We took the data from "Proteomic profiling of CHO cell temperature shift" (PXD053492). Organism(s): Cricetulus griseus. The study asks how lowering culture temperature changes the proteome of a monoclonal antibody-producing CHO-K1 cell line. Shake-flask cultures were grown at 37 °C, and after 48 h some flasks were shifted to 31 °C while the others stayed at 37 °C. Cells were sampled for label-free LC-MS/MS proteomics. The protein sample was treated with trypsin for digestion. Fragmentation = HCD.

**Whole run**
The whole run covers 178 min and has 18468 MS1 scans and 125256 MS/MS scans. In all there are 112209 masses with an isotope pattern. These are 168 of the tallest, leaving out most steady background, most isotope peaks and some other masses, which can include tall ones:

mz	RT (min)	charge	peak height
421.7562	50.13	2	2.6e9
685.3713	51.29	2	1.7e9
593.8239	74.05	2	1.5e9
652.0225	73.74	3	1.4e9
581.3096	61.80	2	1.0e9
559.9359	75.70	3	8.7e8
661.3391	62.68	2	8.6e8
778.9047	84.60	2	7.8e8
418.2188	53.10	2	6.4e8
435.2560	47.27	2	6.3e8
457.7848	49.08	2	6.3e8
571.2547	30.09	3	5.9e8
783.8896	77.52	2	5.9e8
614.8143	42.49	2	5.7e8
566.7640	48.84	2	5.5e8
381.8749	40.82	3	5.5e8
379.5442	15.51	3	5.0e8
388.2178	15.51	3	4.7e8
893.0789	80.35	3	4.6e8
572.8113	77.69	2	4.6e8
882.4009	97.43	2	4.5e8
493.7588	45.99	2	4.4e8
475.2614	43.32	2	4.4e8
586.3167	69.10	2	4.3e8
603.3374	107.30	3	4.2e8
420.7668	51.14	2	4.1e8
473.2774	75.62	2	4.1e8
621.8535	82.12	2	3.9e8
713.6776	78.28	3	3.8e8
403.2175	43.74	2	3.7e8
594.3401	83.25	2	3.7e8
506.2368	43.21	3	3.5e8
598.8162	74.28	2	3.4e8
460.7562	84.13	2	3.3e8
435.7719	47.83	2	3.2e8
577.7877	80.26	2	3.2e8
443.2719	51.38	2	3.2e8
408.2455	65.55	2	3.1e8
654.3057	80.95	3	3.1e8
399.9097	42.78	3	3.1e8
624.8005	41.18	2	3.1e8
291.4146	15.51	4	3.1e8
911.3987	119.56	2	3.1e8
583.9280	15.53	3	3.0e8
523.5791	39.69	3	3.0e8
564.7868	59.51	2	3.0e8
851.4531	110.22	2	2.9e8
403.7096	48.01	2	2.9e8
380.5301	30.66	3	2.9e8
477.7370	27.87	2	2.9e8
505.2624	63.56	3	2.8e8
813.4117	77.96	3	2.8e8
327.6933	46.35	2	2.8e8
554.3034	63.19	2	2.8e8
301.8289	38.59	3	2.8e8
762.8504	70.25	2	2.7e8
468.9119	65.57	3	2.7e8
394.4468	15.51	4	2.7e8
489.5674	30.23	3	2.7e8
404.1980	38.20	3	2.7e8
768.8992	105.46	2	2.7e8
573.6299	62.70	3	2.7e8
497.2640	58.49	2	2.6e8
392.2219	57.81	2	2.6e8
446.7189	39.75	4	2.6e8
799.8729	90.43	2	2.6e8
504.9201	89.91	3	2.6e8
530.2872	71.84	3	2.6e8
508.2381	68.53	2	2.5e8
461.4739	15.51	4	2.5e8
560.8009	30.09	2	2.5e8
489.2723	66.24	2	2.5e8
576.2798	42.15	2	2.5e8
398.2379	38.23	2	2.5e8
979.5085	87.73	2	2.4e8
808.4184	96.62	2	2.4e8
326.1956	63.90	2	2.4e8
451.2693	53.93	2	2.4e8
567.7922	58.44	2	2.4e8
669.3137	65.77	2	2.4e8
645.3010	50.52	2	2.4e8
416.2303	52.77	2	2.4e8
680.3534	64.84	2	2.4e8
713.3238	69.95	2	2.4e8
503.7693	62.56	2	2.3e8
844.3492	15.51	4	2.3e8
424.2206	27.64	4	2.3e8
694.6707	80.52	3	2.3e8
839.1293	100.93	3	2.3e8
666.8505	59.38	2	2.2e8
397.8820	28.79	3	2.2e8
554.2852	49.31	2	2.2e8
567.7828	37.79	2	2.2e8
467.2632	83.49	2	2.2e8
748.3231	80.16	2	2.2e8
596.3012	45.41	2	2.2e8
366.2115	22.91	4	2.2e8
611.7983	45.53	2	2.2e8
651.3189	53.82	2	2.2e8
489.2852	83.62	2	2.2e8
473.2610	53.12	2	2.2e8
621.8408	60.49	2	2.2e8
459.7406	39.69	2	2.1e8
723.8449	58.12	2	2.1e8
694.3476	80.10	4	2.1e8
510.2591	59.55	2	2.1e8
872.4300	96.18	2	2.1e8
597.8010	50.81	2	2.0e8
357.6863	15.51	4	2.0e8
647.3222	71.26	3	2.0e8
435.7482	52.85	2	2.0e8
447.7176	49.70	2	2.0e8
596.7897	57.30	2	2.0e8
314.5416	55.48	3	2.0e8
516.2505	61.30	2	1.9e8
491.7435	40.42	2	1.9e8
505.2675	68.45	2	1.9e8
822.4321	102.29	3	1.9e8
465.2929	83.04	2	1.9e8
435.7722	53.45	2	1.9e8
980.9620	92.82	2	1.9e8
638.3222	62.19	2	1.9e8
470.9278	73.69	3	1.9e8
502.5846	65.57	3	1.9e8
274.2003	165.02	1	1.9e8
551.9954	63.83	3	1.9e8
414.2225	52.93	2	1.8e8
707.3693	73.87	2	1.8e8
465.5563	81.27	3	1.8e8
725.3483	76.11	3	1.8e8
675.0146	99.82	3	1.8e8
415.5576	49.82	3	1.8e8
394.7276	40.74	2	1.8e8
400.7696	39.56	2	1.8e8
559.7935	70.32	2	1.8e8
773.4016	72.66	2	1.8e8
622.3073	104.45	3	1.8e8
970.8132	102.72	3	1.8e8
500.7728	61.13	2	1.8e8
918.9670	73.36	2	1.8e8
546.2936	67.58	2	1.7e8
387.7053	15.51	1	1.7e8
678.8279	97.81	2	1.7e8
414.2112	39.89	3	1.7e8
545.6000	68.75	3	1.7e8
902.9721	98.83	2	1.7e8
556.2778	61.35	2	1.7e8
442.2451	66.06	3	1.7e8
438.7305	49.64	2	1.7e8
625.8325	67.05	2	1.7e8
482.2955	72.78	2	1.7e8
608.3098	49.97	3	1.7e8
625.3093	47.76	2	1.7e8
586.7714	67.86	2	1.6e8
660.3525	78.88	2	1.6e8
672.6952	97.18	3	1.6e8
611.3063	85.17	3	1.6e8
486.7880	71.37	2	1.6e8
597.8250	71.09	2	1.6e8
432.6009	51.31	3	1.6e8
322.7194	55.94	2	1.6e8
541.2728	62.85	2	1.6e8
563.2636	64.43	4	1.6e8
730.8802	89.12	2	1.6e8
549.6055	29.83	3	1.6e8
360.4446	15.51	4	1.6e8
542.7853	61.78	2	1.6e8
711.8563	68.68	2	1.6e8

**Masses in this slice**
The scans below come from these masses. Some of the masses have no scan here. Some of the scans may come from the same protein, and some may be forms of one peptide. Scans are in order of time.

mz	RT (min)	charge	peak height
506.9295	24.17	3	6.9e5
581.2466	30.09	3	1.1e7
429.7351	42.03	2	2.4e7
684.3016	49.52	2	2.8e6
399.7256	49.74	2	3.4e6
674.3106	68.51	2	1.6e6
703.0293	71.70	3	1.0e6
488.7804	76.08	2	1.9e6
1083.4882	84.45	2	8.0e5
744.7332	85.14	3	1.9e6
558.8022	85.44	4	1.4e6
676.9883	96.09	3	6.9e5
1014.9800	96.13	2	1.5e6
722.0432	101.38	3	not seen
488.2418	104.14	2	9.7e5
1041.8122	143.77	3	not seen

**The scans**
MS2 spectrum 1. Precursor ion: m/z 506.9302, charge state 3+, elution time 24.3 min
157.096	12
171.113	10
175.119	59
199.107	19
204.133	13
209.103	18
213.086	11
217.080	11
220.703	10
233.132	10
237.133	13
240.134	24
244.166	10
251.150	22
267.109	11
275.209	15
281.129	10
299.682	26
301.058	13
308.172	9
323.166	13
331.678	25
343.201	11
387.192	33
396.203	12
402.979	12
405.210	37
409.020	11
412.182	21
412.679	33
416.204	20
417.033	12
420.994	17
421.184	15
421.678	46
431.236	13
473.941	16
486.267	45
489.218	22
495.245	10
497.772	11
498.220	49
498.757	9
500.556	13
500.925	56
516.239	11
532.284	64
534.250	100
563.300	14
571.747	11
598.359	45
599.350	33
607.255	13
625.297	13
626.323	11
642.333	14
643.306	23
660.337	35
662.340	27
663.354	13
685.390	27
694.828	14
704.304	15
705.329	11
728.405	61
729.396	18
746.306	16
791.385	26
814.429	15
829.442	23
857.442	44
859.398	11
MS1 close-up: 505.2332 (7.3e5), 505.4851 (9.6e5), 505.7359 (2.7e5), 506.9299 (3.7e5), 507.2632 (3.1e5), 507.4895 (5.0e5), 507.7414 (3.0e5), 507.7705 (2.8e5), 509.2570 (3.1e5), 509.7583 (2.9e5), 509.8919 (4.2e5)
ID: LRSELEEKETER
Reliability: firm
Protein: Cytospin-A (LOC100768534, A0A8C2MQX5)
Ions assigned: 175.12: y1, 323.17: y5-NH3(2+), 331.68: y5(2+), 387.19: y3-H2O, 396.20: y6(2+), 405.21: y3, 486.27: b4, 500.93: parent-H2O(3+), 516.24: y4-H2O, 534.25: y4, 599.35: b5, 625.30: y10(2+), 662.34: y5, 694.83: y11-NH3(2+), 728.41: b6, 791.39: y6, 829.44: a7, 857.44: b7

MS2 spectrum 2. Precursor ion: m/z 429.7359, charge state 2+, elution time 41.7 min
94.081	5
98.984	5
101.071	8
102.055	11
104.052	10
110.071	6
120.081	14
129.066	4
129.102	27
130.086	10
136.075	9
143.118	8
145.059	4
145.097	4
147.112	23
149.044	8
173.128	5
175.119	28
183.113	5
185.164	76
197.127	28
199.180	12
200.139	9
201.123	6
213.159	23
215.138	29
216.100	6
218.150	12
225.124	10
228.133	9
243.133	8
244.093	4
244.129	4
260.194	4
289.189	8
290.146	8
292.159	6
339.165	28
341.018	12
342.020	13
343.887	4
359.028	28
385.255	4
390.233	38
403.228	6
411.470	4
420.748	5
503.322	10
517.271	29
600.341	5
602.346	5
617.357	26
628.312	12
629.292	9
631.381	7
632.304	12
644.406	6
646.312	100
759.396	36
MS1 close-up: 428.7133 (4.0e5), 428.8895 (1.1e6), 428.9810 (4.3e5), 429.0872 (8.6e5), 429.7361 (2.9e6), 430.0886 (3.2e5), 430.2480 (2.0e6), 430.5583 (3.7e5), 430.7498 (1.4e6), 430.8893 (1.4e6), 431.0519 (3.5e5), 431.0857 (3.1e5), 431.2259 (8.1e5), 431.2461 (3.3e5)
ID: VLENLDR
Reliability: firm
Protein: BRI3-binding protein isoform X2 (Bri3bp, A0A8C2MN26)
Ions assigned: 102.06: imm. E, 175.12: y1, 185.16: a2, 213.16: b2, 290.15: y2, 403.23: y3, 517.27: y4, 629.29: y5-NH3, 646.31: y5, 759.40: y6

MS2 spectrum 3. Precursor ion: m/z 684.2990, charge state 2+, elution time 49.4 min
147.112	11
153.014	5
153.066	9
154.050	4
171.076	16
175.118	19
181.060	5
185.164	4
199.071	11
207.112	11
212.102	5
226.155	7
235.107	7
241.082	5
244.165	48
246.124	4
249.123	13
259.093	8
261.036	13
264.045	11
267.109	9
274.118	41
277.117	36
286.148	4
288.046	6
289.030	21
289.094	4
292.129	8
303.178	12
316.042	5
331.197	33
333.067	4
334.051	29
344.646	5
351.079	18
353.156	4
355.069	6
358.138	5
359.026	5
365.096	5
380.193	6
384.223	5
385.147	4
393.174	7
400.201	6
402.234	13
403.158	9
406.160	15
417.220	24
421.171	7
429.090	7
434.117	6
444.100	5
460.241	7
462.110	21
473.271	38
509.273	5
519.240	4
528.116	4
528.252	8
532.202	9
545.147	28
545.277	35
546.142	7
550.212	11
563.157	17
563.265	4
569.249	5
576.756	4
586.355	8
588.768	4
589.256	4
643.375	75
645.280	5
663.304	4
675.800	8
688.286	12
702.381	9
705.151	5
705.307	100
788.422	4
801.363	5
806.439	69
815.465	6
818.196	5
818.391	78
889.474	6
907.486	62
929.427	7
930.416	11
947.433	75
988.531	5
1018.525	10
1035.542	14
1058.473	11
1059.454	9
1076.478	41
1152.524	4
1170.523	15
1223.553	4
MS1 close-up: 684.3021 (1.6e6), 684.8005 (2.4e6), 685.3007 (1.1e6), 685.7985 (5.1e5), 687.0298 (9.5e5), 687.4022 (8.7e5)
ID: GSFEELC[Carbamidomethyl]QNQR
Reliability: firm
Protein: Long-chain-fatty-acid--CoA ligase (Acsl5, A0A8C2MK35)
Ions assigned: 175.12: y1, 274.12: b3-H2O, 286.15: y2-NH3, 292.13: b3, 303.18: y2, 344.65: y5-NH3(2+), 353.16: y5(2+), 393.17: a4, 403.16: b4-H2O, 406.16: int FEE, 417.22: y3, 421.17: b4, 519.24: int FEEL, 528.25: y4-NH3, 532.20: b5-H2O, 545.28: y4, 550.21: b5, 645.28: b6-H2O, 663.30: b6, 688.29: y5-NH3, 705.31: y5, 801.36: y6-NH3, 818.39: y6, 929.43: y7-H2O, 930.42: y7-NH3, 947.43: y7, 1058.47: y8-H2O, 1059.45: y8-NH3, 1076.48: y8, 1223.55: y9

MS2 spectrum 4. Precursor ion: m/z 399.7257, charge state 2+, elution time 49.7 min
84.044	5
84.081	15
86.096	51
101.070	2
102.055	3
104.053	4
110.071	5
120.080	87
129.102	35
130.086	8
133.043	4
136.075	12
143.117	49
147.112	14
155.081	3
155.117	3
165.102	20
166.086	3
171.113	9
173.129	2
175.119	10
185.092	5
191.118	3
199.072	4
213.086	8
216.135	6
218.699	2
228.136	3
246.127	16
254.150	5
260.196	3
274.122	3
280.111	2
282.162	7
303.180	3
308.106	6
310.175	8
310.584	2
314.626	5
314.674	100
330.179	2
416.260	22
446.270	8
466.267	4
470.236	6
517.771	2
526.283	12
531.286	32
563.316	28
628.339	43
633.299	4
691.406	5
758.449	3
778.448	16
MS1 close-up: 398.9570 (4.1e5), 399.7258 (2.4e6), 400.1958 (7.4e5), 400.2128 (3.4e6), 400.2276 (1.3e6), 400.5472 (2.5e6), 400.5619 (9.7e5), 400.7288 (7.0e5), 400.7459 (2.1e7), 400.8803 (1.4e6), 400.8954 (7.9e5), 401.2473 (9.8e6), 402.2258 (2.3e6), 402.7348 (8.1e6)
ID: GLPDLQR
Reliability: firm
Protein: Acetoacetyl-CoA synthetase (Aacs, A0A8C2MQ59)
Ions assigned: 84.04: imm. Q-NH3, 86.10: imm. L/I, 101.07: imm. Q, 143.12: a2, 171.11: b2, 175.12: y1, 185.09: int PD-CO, 213.09: int PD, 303.18: y2, 314.67: y5(2+), 416.26: y3, 531.29: y4, 628.34: y5

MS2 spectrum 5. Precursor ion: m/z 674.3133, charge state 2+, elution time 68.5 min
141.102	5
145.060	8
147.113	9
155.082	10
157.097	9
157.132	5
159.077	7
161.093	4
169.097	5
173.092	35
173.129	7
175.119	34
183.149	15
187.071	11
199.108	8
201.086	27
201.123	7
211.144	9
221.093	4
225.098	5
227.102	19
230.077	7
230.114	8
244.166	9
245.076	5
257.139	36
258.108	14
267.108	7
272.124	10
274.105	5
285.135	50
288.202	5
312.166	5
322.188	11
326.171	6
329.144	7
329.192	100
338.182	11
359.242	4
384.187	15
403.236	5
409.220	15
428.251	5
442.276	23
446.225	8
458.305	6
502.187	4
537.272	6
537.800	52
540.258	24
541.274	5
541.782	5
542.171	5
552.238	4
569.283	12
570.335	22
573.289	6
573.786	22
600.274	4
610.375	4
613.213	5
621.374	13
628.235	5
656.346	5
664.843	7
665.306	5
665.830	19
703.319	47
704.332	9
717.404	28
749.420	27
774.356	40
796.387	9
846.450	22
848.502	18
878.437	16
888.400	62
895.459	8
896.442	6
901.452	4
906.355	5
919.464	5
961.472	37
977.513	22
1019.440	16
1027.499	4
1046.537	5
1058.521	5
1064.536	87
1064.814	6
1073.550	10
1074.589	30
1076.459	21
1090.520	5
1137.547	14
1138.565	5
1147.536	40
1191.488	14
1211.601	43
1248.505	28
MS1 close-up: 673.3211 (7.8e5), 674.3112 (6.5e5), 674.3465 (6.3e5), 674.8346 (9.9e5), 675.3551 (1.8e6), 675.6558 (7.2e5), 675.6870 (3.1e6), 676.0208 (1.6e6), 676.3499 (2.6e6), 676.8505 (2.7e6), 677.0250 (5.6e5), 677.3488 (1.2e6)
ID: AEGEDEFQIPGR
Reliability: firm
Protein: Spartin (H671_1g1417, A0A061IPX9)
Ions assigned: 173.09: a2, 175.12: y1, 201.09: b2, 230.11: a3, 258.11: b3, 312.17: y3-NH3, 329.19: y3, 442.28: y4, 570.34: y5, 613.21: b6-H2O, 665.31: parent-H2O(2+), 717.40: y6, 846.45: y7, 961.47: y8, 1090.52: y9, 1147.54: y10
Another precursor seems to contribute: HFSVEGQLEFR/2 at m/z 674.84, with 285.14: b2, 322.19: y2, 600.27: b5, 878.44: y7, 1064.54: y9, 1211.60: y10

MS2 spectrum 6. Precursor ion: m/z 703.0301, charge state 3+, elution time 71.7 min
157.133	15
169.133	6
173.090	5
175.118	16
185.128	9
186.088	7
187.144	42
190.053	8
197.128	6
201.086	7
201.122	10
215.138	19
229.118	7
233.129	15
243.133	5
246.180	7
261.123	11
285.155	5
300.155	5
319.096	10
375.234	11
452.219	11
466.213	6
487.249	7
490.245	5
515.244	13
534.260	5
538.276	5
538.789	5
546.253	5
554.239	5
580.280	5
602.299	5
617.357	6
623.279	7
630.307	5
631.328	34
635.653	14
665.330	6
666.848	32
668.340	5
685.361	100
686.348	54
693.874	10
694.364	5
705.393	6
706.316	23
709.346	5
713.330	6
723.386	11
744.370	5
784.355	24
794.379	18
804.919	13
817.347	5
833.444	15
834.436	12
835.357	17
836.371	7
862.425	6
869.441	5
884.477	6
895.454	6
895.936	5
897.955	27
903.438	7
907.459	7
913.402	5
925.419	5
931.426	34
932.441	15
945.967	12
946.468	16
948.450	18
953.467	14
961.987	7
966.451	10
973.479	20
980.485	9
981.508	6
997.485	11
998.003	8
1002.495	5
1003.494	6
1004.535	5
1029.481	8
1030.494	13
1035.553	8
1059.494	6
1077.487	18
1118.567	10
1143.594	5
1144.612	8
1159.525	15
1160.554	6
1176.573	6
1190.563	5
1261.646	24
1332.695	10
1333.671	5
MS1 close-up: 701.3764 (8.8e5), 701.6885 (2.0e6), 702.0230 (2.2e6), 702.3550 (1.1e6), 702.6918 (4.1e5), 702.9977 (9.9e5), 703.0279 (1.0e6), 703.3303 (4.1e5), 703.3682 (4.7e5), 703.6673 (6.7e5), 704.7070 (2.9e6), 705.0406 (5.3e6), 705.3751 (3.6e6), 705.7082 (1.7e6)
ID: LAQGEYIAPEKIENVYNR
Reliability: firm
Protein: Long-chain-fatty-acid--CoA ligase (Acsl5, A0A8C2MK35)
Ions assigned: 157.13: a2, 175.12: y1, 185.13: b2, 452.22: y3, 534.26: y4-NH3, 631.33: y10(2+), 665.33: y5, 666.85: y11(2+), 723.39: y12(2+), 794.38: y6, 804.92: y13(2+), 869.44: y14(2+), 897.96: y15(2+), 907.46: y7, 953.47: y16-NH3(2+), 961.99: y16(2+), 997.49: y17(2+), 1035.55: y8, 1261.65: y10, 1332.70: y11

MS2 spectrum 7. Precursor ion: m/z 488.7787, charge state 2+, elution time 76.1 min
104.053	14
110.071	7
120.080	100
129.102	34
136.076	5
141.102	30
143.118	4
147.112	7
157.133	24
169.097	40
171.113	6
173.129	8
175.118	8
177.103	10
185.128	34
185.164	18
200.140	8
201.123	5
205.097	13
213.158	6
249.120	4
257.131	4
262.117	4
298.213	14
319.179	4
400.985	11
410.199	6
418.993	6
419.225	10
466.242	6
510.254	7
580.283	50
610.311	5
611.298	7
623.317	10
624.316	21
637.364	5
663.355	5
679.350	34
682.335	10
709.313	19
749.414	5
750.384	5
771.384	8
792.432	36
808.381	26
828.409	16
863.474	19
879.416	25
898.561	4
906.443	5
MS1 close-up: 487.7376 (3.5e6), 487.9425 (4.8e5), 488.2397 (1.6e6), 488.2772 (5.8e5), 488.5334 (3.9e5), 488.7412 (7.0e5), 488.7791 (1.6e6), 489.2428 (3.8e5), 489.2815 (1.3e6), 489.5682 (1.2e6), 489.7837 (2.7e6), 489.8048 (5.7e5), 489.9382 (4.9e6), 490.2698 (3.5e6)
ID: LALVNFGSR
Reliability: firm
Protein: Glutamyl-tRNA(Gln) amidotransferase subunit C, mitochondrial (LOC100762845, A0A9J7GUK7)
Ions assigned: 120.08: imm. F, 157.13: a2, 175.12: y1, 177.10: int FG-CO, 185.13: b2, 185.16: int LV-CO, 205.10: int FG, 213.16: int LV, 262.12: int NF, 298.21: b3, 466.24: y4, 580.28: y5, 679.35: y6, 792.43: y7, 863.47: y8

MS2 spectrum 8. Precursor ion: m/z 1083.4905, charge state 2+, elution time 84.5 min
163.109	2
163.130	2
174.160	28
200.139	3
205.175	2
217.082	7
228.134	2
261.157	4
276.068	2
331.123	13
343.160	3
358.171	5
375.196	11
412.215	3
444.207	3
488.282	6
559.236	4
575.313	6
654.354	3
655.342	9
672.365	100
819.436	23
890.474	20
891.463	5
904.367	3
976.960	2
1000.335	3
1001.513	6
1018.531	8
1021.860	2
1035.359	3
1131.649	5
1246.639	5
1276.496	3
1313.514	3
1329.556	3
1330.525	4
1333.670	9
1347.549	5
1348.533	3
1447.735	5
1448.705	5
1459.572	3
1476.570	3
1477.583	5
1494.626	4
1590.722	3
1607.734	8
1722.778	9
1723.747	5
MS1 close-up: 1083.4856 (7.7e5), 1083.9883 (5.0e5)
ID: SENLDC[Carbamidomethyl]NSDLQAFPSLNNK
Reliability: firm
Protein: Fibulin-7 (I79_003452, G3H002)
Ions assigned: 200.14: int NL-CO, 217.08: b2, 228.13: int NL, 261.16: y2, 331.12: b3, 343.16: int NLD, 358.17: y3-NH3, 375.20: y3, 412.22: int PSLN, 444.21: b4, 488.28: y4, 559.24: b5, 575.31: y5, 654.35: y6-H2O, 655.34: y6-NH3, 672.37: y6, 819.44: y7, 890.47: y8, 1001.51: y9-NH3, 1018.53: y9, 1035.36: b9, 1246.64: y11, 1276.50: b11, 1329.56: b12-H2O, 1330.53: b12-NH3, 1333.67: y12, 1347.55: b12, 1447.74: y13, 1477.58: b13-NH3, 1494.63: b13, 1590.72: y14-NH3, 1607.73: y14, 1722.78: y15

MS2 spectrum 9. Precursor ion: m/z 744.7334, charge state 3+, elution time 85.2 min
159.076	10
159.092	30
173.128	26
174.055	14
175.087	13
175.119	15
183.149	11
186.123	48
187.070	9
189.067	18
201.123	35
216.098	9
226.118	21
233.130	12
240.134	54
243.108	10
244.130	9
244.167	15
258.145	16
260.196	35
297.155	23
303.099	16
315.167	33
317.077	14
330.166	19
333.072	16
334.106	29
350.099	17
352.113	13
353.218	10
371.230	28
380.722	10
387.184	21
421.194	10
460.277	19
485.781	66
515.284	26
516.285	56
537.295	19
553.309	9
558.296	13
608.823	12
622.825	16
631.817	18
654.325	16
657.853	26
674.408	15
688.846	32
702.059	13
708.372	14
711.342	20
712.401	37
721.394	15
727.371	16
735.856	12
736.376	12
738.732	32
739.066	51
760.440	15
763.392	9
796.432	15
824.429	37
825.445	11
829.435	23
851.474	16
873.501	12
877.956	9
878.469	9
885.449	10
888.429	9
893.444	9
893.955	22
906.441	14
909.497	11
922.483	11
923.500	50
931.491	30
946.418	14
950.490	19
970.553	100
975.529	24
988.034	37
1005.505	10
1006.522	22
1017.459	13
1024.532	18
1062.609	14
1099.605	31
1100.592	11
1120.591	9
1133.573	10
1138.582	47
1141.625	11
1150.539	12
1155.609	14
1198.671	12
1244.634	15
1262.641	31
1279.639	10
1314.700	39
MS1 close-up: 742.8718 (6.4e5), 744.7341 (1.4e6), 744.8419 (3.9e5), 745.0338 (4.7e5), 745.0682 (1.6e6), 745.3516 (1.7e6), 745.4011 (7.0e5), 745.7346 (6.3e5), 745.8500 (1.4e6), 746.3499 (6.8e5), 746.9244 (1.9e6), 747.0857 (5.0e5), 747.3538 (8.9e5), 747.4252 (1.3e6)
ID: EKLC[Carbamidomethyl]FLDKVEPQATIAEIK
Reliability: firm
Protein: Very-long-chain enoyl-CoA reductase (Tecr, A0A8C2MCF6)
Ions assigned: 240.13: b2-H2O, 258.15: b2, 260.20: y2, 297.16: int PQA, 353.22: b3-H2O, 371.23: b3, 460.28: y4, 485.78: y9(2+), 558.30: b9-H2O(2+), 622.83: b10-H2O(2+), 631.82: b10(2+), 674.41: y6, 712.40: y13-H2O(2+), 721.39: y13(2+), 735.86: b12-NH3(2+), 738.73: parent-H2O(3+), 739.07: parent-NH3(3+), 851.47: y15(2+), 873.50: y8, 877.96: b15-H2O(2+), 888.43: b7-H2O, 906.44: b7, 922.48: b16(2+), 931.49: y16(2+), 970.55: y9, 988.03: y17(2+), 1099.61: y10, 1198.67: y11, 1244.63: b10-H2O, 1262.64: b10

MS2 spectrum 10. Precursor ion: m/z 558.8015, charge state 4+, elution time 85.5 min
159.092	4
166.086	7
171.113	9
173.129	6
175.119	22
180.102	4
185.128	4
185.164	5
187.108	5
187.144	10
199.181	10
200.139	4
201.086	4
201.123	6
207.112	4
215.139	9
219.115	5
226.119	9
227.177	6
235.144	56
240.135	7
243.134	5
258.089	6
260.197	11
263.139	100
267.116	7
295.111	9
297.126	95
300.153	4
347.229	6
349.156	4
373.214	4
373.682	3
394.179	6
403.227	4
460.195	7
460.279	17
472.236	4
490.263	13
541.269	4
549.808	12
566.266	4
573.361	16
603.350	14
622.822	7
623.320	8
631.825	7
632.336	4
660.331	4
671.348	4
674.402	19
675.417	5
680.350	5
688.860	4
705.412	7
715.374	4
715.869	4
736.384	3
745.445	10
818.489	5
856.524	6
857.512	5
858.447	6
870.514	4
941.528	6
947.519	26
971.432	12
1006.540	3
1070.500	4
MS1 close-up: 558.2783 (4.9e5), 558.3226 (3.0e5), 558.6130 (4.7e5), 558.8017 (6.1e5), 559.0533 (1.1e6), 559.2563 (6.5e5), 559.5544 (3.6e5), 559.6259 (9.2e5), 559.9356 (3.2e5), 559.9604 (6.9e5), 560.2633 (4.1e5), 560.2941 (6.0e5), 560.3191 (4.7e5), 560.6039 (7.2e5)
Same neutral mass as scan 9, at another charge and at about the same time. Recurring here: that scan's b10(2+), y2, y4 and y6.
ID: EKLC[Carbamidomethyl]FLDKVEPQATIAEIK
Reliability: good
Protein: Very-long-chain enoyl-CoA reductase (Tecr, A0A8C2MCF6)
Ions assigned: 240.14: b2-H2O, 260.20: y2, 460.28: y4, 573.36: y5, 622.82: b10-H2O(2+), 623.32: b10-H2O(2+)+i, 631.83: b10(2+), 671.35: b11-H2O(2+), 674.40: y6, 680.35: b11(2+), 745.45: y7

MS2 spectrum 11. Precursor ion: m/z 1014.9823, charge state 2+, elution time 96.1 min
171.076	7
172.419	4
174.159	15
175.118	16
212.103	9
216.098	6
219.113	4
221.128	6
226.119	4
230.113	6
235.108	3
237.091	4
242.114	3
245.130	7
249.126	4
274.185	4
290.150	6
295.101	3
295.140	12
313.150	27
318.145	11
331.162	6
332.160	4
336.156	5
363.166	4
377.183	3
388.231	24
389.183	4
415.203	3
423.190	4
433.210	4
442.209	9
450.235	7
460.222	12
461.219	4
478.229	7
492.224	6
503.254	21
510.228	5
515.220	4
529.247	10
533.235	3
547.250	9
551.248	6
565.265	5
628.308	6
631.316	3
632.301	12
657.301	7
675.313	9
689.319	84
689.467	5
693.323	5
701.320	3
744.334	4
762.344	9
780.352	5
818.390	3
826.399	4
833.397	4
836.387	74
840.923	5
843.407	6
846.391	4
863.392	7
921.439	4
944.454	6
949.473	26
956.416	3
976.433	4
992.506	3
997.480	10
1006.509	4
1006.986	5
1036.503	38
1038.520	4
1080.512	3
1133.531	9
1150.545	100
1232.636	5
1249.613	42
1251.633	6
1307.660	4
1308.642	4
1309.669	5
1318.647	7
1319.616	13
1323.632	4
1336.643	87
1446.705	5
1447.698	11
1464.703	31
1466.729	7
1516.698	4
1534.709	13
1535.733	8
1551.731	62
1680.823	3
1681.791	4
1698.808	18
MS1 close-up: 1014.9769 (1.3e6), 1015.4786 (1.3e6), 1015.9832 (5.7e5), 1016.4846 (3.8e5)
ID: AASTFSQSVNSLFGEDNVR
Reliability: firm
Protein: BRI3-binding protein isoform X2 (Bri3bp, A0A8C2MN26)
Ions assigned: 175.12: y1, 212.10: b3-H2O, 216.10: int SQ, 230.11: b3, 235.11: int FS, 274.19: y2, 313.15: b4-H2O, 318.15: int STF-H2O, 331.16: b4, 336.16: int STF, 363.17: int FSQ, 388.23: y3, 423.19: int STFS, 450.24: a5, 460.22: b5-H2O, 478.23: b5, 503.25: y4, 547.25: b6-H2O, 565.27: b6, 632.30: y5, 675.31: b7-H2O, 689.32: y6, 693.32: b7, 762.34: b8-H2O, 780.35: b8, 836.39: y7, 949.47: y8, 976.43: b10-NH3, 1036.50: y9, 1133.53: y10-NH3, 1150.55: y10, 1249.61: y11, 1318.65: y12-H2O, 1319.62: y12-NH3, 1323.63: b13-NH3, 1336.64: y12, 1446.71: y13-H2O, 1447.70: y13-NH3, 1464.70: y13, 1534.71: y14-NH3, 1551.73: y14, 1681.79: y15-NH3, 1698.81: y15

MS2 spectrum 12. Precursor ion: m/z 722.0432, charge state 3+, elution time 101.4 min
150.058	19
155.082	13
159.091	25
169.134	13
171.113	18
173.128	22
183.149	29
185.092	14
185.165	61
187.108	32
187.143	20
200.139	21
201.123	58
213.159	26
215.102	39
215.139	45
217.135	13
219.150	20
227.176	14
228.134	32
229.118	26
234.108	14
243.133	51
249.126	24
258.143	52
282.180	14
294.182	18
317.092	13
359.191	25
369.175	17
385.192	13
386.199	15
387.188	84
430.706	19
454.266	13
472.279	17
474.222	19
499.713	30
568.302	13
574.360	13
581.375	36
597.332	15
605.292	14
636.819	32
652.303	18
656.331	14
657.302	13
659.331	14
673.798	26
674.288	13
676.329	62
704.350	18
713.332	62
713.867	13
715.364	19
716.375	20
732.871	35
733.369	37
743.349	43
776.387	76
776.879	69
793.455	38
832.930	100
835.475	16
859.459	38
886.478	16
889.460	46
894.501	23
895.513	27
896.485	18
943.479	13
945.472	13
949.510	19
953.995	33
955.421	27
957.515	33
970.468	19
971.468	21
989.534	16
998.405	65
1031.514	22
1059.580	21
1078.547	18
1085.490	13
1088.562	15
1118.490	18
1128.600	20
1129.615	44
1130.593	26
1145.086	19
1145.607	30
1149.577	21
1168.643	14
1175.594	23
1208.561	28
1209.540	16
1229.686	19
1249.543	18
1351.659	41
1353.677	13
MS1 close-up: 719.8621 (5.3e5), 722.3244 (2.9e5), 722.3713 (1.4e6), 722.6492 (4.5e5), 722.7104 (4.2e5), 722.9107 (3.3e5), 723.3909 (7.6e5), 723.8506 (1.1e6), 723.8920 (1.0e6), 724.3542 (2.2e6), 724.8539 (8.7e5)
ID: SGIEILSLSDAENLGKENFK
Reliability: firm
Protein: Long-chain-fatty-acid--CoA ligase (Acsl5, A0A8C2MK35)
Ions assigned: 258.14: b3, 294.18: y2, 359.19: a4, 369.18: b4-H2O, 387.19: b4, 676.33: y12(2+), 716.38: parent-NH3(3+), 732.87: y13(2+), 733.37: y13(2+)+i, 776.39: y14(2+), 832.93: y15(2+), 835.48: y7, 889.46: y16(2+), 945.47: y17-NH3(2+), 949.51: y8, 954.00: y17(2+), 1078.55: y9, 1149.58: y10, 1351.66: y12

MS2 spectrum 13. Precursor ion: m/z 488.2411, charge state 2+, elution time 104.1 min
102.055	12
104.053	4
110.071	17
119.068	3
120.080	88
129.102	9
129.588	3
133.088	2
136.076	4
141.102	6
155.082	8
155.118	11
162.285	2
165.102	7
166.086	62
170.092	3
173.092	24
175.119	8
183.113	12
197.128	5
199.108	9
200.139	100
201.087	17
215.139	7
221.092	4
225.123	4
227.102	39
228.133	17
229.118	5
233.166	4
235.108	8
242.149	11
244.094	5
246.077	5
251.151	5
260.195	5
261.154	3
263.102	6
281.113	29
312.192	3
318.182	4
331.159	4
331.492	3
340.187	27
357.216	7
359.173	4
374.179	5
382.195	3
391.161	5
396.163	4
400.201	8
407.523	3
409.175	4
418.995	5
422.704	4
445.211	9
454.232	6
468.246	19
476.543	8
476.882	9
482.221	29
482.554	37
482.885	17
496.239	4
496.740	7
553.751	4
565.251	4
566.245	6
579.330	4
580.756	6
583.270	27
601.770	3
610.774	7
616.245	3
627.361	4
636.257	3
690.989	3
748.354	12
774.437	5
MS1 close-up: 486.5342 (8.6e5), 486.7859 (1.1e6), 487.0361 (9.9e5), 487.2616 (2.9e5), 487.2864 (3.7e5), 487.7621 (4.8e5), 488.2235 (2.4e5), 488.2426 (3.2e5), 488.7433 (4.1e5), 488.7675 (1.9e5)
ID: NIPELQDF
Reliability: firm
Protein: Acetoacetyl-CoA synthetase (Aacs, A0A8C2MQ59)
Ions assigned: 102.06: imm. E, 120.08: imm. F, 166.09: y1, 200.14: a2, 228.13: b2, 263.10: y2-H2O, 281.11: y2, 340.19: int IPE, 391.16: y3-H2O, 409.18: y3, 454.23: b4, 468.25: int PELQ, 583.27: int PELQD, 748.35: y6

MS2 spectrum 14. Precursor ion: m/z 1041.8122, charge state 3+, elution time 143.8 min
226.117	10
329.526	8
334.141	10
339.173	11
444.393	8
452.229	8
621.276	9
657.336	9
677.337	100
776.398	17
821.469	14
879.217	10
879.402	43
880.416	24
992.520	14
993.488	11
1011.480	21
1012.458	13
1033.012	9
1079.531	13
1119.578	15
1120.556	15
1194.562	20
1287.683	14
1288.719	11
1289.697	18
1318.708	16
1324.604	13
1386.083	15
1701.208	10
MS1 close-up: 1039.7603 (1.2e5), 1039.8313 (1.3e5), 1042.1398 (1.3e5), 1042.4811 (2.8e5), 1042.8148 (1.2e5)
ID: FGSSEIYNIVEAFDEVEDSLCVPQYNR
Reliability: good
Protein: Acetoacetyl-CoA synthetase (Aacs, A0A8C2MQ59)
Ions assigned: 226.12: int PQ, 334.14: int AFD, 339.17: y5(2+), 452.23: y3, 621.28: b6, 677.34: y5, 776.40: y6, 879.40: y7, 1011.48: b9, 1079.53: y9, 1194.56: y10

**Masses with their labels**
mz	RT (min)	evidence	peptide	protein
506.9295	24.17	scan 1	LRSELEEKETER	Cytospin-A (A0A8C2MQX5)
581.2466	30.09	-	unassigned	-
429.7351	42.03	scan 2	VLENLDR	Bri3bp
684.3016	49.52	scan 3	GSFEELC[Carbamidomethyl]QNQR	Acsl5
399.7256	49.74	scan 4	GLPDLQR	Aacs
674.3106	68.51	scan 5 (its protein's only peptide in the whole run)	AEGEDEFQIPGR	Spartin (A0A061IPX9) (rests on one peptide)
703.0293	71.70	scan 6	LAQGEYIAPEKIENVYNR	Acsl5
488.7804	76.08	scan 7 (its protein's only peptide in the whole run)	LALVNFGSR	Glutamyl-tRNA(Gln) amidotransferase subunit C, mitochondrial (A0A9J7GUK7) (rests on one peptide)
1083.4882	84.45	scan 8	SENLDC[Carbamidomethyl]NSDLQAFPSLNNK	Fibulin-7 (G3H002)
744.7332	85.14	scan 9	EKLC[Carbamidomethyl]FLDKVEPQATIAEIK	Tecr
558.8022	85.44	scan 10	EKLC[Carbamidomethyl]FLDKVEPQATIAEIK	Tecr
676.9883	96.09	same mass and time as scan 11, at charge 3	AASTFSQSVNSLFGEDNVR	Bri3bp
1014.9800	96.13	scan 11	AASTFSQSVNSLFGEDNVR	Bri3bp
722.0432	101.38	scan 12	SGIEILSLSDAENLGKENFK	Acsl5
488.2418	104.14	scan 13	NIPELQDF	Aacs
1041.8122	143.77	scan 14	FGSSEIYNIVEAFDEVEDSLCVPQYNR	Aacs

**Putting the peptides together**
- Scans 2 and 11: 2 peptides of BRI3-binding protein isoform X2 (Bri3bp, A0A8C2MN26). These scans cover residues 51-69 and 239-245 of its 249 residues.
- Scans 3, 6 and 12: 3 peptides of Long-chain-fatty-acid--CoA ligase (Acsl5, A0A8C2MK35). These scans cover residues 226-245, 547-564 and 604-614 of its 683 residues.
- Scans 4, 13 and 14: 3 peptides of Acetoacetyl-CoA synthetase (Aacs, A0A8C2MQ59). These scans cover residues 229-235, 551-577 and 665-672 of its 672 residues.